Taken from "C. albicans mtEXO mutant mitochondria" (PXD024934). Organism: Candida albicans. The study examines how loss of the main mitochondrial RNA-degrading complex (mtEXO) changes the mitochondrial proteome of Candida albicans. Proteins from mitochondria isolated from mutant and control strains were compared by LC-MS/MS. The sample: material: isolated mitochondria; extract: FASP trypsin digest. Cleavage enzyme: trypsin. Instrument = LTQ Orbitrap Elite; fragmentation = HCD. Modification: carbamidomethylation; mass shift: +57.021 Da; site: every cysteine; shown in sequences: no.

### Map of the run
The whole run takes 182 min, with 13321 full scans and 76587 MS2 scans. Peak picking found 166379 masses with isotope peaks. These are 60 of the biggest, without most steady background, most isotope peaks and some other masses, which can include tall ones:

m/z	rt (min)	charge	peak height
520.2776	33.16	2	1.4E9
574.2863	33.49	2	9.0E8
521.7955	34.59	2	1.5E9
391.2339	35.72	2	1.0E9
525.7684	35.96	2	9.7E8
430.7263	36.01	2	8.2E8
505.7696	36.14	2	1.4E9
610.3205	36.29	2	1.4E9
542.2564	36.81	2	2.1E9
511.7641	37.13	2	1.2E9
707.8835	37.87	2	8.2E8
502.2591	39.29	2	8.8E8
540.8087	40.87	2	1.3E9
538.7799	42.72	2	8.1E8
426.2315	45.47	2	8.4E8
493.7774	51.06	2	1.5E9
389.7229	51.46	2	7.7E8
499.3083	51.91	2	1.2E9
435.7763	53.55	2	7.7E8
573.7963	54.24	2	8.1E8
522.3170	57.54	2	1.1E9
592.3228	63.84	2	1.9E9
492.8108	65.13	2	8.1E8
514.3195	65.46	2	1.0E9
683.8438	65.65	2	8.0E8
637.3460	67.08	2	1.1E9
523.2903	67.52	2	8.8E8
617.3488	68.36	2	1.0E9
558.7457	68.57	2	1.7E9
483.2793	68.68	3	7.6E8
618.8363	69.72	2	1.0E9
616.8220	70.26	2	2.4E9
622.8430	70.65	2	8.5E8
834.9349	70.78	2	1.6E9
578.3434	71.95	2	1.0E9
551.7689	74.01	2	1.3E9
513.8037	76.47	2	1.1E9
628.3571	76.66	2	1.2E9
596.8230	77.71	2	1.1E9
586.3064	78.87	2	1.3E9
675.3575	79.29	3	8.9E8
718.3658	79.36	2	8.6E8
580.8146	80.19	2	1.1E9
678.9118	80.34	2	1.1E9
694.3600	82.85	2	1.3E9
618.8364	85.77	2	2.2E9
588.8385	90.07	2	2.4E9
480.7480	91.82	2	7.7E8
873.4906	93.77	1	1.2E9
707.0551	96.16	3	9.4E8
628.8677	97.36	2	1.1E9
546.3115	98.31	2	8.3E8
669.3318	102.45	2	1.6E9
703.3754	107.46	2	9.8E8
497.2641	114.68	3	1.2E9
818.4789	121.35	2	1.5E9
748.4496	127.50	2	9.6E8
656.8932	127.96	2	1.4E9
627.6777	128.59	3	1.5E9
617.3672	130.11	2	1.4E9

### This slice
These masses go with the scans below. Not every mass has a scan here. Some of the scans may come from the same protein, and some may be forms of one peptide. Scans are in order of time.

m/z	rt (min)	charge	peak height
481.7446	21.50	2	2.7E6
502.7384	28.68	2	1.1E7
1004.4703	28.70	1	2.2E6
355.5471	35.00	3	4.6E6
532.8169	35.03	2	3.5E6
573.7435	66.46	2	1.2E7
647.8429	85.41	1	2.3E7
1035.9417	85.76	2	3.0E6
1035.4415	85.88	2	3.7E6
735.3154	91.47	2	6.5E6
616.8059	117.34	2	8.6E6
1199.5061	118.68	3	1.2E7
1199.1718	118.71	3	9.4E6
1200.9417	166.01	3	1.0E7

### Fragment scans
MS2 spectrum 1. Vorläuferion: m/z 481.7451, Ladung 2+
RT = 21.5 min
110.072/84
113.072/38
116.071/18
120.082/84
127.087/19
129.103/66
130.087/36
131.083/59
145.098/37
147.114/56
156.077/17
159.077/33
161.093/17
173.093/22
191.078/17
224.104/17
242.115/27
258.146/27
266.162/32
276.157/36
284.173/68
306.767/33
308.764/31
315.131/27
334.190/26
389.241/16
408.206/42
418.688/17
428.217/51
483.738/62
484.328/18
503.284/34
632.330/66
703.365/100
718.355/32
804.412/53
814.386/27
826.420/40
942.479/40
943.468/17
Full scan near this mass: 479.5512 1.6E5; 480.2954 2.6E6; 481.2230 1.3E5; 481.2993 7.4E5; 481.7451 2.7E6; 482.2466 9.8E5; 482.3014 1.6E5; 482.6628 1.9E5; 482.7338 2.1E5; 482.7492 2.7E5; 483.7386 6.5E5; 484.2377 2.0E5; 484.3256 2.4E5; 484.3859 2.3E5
Ion assignments:
- y1+, 147.11
- y2+, 276.16
- y3+, 389.24
- y4+, 503.28
- y5+, 632.33
- y6+, 703.37
- y7+, 804.41
- b2+, 159.08
- y1-H2O+, 129.10
- y1-NH3+, 130.09
- y2-H2O+, 258.15
- b3-H2O+, 242.12
- a2+, 131.08
- internal AEN, 315.13
- internal AENI, 428.22
Proposed peptide: ASTAENIEK
Confidence: 99%
From: Mitochondrial intermembrane space import and assembly protein 40 (MIA40, O94030)

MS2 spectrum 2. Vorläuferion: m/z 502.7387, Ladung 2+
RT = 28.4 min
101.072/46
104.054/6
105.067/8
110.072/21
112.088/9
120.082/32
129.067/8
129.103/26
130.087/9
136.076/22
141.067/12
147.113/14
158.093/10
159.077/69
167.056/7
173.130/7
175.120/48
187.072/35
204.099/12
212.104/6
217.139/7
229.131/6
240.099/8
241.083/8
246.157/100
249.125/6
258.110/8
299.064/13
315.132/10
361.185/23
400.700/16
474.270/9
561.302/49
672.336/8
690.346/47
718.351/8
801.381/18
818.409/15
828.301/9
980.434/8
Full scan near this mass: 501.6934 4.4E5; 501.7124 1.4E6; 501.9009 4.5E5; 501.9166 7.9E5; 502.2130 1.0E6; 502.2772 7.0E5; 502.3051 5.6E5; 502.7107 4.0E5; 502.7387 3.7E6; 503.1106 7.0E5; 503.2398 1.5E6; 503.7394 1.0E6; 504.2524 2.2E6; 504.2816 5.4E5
Ion assignments:
- y1+, 175.12
- y2+, 246.16
- y3+, 361.19
- y4+, 474.27
- y5+, 561.30
- y6+, 690.35
- y7+, 818.41
- b2+, 187.07
- b3+, 315.13
- y1-NH3+, 158.09
- y2-NH3+, 229.13
- y6-H2O+, 672.34
- y7-NH3+, 801.38
- y7-H2O++, 400.70
- a2+, 159.08
- internal QE-H2O, 240.10
- internal QE, 258.11
- imm(Q), 101.07
- imm(R-NH3), 112.09
Proposed peptide: DAQESLDAR
Confidence: 99%
From: Mitochondrial intermembrane space import and assembly protein 40 (MIA40, O94030)

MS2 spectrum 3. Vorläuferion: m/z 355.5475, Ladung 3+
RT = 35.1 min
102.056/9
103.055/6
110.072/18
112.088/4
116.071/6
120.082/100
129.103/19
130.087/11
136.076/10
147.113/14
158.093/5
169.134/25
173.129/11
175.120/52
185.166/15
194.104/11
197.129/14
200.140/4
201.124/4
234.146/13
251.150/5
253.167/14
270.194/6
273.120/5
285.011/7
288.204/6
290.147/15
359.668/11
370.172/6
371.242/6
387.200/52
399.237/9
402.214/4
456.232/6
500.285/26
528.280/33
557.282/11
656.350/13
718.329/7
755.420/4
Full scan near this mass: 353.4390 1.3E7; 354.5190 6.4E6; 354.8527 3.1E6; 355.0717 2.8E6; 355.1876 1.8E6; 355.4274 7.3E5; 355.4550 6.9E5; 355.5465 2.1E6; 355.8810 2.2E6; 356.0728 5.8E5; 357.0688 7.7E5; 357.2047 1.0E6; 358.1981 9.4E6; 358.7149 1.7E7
Ion assignments:
- y1+, 175.12
- y4+, 456.23
- y5+, 557.28
- y6+, 656.35
- y7+, 755.42
- y1-NH3+, 158.09
- a2+, 185.17
- imm(H), 110.07
- imm(R-NH3), 112.09
Proposed peptide: LVPVVTSGHR
Confidence: 99%
From: 3-isopropylmalate dehydratase (LEU1, A0A1D8PRP8)

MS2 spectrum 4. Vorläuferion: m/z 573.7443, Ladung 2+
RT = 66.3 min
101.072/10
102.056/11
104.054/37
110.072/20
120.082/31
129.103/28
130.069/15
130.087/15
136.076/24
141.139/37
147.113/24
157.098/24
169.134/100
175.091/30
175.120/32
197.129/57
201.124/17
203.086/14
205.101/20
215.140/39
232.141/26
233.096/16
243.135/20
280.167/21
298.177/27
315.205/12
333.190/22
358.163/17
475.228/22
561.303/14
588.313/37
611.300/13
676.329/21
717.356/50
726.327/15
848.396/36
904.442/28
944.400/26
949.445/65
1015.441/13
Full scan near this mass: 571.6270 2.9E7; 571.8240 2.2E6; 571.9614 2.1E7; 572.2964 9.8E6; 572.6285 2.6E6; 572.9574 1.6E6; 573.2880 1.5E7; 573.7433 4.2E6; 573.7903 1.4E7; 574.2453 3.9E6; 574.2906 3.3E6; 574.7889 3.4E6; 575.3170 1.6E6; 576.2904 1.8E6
Ion assignments:
- y1+, 175.12
- y4+, 611.30
- y5+, 726.33
- y7+, 944.40
- y8+, 1015.44
- b2+, 203.09
- a2+, 175.09
- imm(M), 104.05
- imm(Y), 136.08
Proposed peptide: MASMDCLYR
Confidence: 99%
From: Cytochrome c oxidase-assembly factor COX23, mitochondrial (COX23, Q5A884)

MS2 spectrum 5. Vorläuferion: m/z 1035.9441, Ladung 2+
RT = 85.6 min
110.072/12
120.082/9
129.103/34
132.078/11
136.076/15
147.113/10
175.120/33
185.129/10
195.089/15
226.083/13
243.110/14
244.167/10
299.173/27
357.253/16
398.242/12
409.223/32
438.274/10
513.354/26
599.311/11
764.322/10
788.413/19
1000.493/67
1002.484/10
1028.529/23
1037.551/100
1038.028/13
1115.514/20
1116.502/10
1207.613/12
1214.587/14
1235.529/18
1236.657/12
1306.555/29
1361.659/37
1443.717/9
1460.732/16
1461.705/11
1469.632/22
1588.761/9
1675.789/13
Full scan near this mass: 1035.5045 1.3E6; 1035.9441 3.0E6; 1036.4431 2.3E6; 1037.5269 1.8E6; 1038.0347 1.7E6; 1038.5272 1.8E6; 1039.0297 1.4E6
Ion assignments:
- y1+, 175.12
- y3+, 409.22
- y9+, 1235.53
- y10+, 1306.56
- y11+, 1469.63
- b2+, 243.11
- b6+, 764.32
- b2-NH3+, 226.08
- imm(F), 120.08
- imm(Y), 136.08
Proposed peptide: NQDDKYACQEFFDAYR isolated at M+1
Confidence: 90%
From: Cytochrome c oxidase-assembly factor COX23, mitochondrial (COX23, Q5A884)

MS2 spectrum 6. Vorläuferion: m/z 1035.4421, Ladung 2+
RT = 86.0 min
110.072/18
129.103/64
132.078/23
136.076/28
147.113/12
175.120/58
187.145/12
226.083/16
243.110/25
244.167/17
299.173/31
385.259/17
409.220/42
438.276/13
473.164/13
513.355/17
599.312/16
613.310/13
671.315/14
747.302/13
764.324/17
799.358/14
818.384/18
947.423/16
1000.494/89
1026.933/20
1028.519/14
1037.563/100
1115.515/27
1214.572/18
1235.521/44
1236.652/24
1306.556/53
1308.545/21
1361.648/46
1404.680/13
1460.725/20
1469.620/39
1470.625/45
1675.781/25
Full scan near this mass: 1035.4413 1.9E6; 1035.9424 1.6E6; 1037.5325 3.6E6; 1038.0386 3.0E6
Ion assignments:
- y1+, 175.12
- y3+, 409.22
- y5+, 671.32
- y6+, 818.38
- y7+, 947.42
- y9+, 1235.52
- y10+, 1306.56
- y11+, 1469.62
- y12++, 799.36
- b2+, 243.11
- b4+, 473.16
- b6+, 764.32
- b2-NH3+, 226.08
- b6-NH3+, 747.30
- parent-NH3++, 1026.93
- imm(Y), 136.08
- y11+ isotope, 1470.63
Proposed peptide: NQDDKYACQEFFDAYR
Confidence: 99%
From: Cytochrome c oxidase-assembly factor COX23, mitochondrial (COX23, Q5A884)

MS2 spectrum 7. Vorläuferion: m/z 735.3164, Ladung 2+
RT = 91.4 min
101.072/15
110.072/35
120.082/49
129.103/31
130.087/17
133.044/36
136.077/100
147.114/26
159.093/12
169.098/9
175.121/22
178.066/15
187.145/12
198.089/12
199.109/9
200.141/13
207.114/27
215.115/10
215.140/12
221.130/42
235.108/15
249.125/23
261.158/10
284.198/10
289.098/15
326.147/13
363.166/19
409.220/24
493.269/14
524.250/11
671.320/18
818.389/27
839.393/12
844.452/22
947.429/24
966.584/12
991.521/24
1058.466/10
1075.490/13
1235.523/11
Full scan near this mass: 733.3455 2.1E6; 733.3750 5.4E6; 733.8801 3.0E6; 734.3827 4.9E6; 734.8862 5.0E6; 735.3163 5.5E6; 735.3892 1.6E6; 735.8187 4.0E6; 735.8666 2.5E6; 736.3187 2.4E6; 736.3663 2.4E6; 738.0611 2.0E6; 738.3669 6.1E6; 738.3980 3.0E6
Relative to scan 6, this peptide measures about 600.25 Da lighter. The peaks in common include scan 6's y1+, y3+, y5+, y6+, y7+ and y9+.
Ion assignments:
- y1+, 175.12
- y3+, 409.22
- y4+, 524.25
- y5+, 671.32
- y6+, 818.39
- y7+, 947.43
- y8+, 1075.49
- y9+, 1235.52
- b2+, 235.11
- y8-NH3+, 1058.47
- a2+, 207.11
- internal CQ, 289.10
- imm(Q), 101.07
- imm(F), 120.08
- imm(C(cam)), 133.04
- imm(Y), 136.08
Proposed peptide: YACQEFFDAYR
Confidence: 99%
From: Cytochrome c oxidase-assembly factor COX23, mitochondrial (COX23, Q5A884)

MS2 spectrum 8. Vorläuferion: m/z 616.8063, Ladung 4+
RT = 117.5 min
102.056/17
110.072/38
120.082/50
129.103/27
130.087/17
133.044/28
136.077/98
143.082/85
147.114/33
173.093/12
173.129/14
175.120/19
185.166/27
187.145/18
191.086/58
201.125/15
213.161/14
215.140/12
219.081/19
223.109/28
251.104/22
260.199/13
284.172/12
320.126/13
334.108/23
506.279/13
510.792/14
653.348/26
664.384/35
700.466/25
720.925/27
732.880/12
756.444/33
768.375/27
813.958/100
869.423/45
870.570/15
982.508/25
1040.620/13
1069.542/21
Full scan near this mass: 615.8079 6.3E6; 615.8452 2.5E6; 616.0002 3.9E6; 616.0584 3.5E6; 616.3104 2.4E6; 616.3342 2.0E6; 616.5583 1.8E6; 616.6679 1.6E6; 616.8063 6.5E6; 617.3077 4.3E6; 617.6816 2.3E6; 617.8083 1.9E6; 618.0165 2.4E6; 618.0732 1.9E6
Ion assignments: none made
Proposed peptide: unknown

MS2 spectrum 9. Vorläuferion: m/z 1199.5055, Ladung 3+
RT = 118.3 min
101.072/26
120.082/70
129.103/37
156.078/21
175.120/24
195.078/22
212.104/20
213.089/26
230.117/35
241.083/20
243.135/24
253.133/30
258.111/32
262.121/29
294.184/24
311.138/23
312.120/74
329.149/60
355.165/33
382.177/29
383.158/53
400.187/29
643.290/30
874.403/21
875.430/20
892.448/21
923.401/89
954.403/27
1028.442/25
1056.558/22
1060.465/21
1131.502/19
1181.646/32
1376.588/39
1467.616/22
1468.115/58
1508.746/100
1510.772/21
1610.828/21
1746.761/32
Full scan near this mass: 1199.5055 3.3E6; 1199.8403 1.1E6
Ion assignments:
- y2+, 294.18
- y8+, 923.40
- y9+, 1060.47
- y10+, 1131.50
- y13+, 1376.59
- y16+, 1746.76
- y26++, 1467.62
- b2+, 258.11
- b3+, 329.15
- b4+, 400.19
- y1-H2O+, 129.10
- b2-NH3+, 241.08
- b3-H2O+, 311.14
- b3-NH3+, 312.12
- b4-H2O+, 382.18
- b4-NH3+, 383.16
- b6-H2O+, 643.29
- a1+, 101.07
- a2+, 230.12
- internal NP, 212.10
- internal PD, 213.09
- internal EI, 243.14
- internal FN, 262.12
- imm(F), 120.08
- y26++ isotope, 1468.12
Proposed peptide: QEAAFNPDTGEINWDCPCLGGMAHGPCGEEFK isolated at M+2
Confidence: 80%
Runners-up: QEAAFNPDTGEIN(deam)WDCPCLGGMAHGPCGEEFK isolated at M+1 (5%)
From: Mitochondrial intermembrane space import and assembly protein 40 (MIA40, O94030)

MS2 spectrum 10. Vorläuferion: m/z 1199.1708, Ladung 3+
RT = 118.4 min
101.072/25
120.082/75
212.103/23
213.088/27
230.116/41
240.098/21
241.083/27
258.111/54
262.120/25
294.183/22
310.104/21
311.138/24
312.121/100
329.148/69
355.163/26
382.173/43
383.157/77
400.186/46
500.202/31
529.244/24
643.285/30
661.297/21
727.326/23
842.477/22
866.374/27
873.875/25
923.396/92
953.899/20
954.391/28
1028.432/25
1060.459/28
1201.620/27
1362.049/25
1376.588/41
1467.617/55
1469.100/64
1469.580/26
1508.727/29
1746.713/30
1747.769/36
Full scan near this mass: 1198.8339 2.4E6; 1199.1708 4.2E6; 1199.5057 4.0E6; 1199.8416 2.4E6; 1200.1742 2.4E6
Ion assignments:
- y2+, 294.18
- y7+, 866.37
- y8+, 923.40
- y9+, 1060.46
- y13+, 1376.59
- y16++, 873.88
- y17++, 953.90
- y26++, 1467.62
- b2+, 258.11
- b3+, 329.15
- b4+, 400.19
- b6+, 661.30
- b2-H2O+, 240.10
- b2-NH3+, 241.08
- b3-H2O+, 311.14
- b3-NH3+, 312.12
- b4-H2O+, 382.17
- b4-NH3+, 383.16
- b5-H2O+, 529.24
- b6-H2O+, 643.29
- a1+, 101.07
- a2+, 230.12
- internal NP, 212.10
- internal PD, 213.09
- internal FN, 262.12
- internal PDTGE, 500.20
- imm(F), 120.08
Proposed peptide: QEAAFNPDTGEINWDCPCLGGMAHGPCGEEFK isolated at M+1
Confidence: 85%
From: Mitochondrial intermembrane space import and assembly protein 40 (MIA40, O94030)

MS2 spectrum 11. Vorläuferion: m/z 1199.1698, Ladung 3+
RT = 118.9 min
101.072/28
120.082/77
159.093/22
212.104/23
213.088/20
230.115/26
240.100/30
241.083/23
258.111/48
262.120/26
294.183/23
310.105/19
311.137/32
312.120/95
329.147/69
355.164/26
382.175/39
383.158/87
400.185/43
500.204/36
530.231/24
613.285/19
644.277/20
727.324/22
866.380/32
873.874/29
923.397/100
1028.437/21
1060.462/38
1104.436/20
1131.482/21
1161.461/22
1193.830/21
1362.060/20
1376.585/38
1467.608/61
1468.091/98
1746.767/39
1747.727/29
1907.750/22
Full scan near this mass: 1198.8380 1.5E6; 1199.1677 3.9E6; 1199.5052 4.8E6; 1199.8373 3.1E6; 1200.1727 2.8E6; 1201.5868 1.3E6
Ion assignments:
- y2+, 294.18
- y7+, 866.38
- y8+, 923.40
- y9+, 1060.46
- y10+, 1131.48
- y13+, 1376.59
- y16+, 1746.77
- y16++, 873.87
- y19++, 1104.44
- y20++, 1161.46
- y26++, 1467.61
- b2+, 258.11
- b3+, 329.15
- b4+, 400.19
- b2-H2O+, 240.10
- b2-NH3+, 241.08
- b3-H2O+, 311.14
- b3-NH3+, 312.12
- b4-H2O+, 382.18
- b4-NH3+, 383.16
- b5-NH3+, 530.23
- b6-NH3+, 644.28
- a1+, 101.07
- a2+, 230.12
- internal NP, 212.10
- internal PD, 213.09
- internal FN, 262.12
- internal PDTGE, 500.20
- internal PDTGEI, 613.29
- imm(F), 120.08
- imm(W), 159.09
Proposed peptide: QEAAFNPDTGEINWDCPCLGGMAHGPCGEEFK isolated at M+1
Confidence: 50%
Runners-up: QEAAFNPDTGEIN(deam)WDCPCLGGMAHGPCGEEFK (25%); QEAAFN(deam)PDTGEINWDCPCLGGMAHGPCGEEFK (5%)
From: Mitochondrial intermembrane space import and assembly protein 40 (MIA40, O94030)

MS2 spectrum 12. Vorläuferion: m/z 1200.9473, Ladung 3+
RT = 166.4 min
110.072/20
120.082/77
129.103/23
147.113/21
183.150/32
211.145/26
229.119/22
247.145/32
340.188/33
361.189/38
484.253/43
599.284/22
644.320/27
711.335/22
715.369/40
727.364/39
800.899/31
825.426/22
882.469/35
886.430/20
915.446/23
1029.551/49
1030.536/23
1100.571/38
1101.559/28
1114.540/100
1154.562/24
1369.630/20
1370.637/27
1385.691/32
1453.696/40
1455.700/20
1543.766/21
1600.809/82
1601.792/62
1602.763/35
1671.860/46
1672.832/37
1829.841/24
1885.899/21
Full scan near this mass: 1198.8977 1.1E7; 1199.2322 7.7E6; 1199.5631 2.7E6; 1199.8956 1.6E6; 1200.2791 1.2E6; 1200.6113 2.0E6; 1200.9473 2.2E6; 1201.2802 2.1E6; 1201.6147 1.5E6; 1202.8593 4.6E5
Ion assignments: none made
Proposed peptide: no reliable match

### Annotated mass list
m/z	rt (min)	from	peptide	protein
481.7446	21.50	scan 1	ASTAENIEK	MIA40
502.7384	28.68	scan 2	DAQESLDAR	MIA40
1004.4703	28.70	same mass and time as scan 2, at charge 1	DAQESLDAR	MIA40
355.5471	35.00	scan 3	LVPVVTSGHR	LEU1
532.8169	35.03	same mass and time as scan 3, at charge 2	LVPVVTSGHR	LEU1
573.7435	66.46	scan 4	MASMDCLYR	COX23
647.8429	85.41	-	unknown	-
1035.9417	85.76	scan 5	NQDDKYACQEFFDAYR isolated at M+1	COX23
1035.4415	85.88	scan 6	NQDDKYACQEFFDAYR	COX23
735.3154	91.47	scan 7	YACQEFFDAYR	COX23
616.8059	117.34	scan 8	unknown	-
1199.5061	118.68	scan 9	QEAAFNPDTGEINWDCPCLGGMAHGPCGEEFK isolated at M+2 (uncertain)	MIA40
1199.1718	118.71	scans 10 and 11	QEAAFNPDTGEINWDCPCLGGMAHGPCGEEFK isolated at M+1	MIA40
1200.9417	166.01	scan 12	unknown	-

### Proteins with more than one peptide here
- Scans 1, 2, 9, 10 and 11: 3 peptides of Mitochondrial intermembrane space import and assembly protein 40 (MIA40, O94030). These scans cover residues 63-71, 82-90 and 137-168 of its 252 residues.
- Scans 4, 5, 6 and 7: 3 peptides of Cytochrome c oxidase-assembly factor COX23, mitochondrial (COX23, Q5A884). These scans cover residues 92-116 of its 139 residues.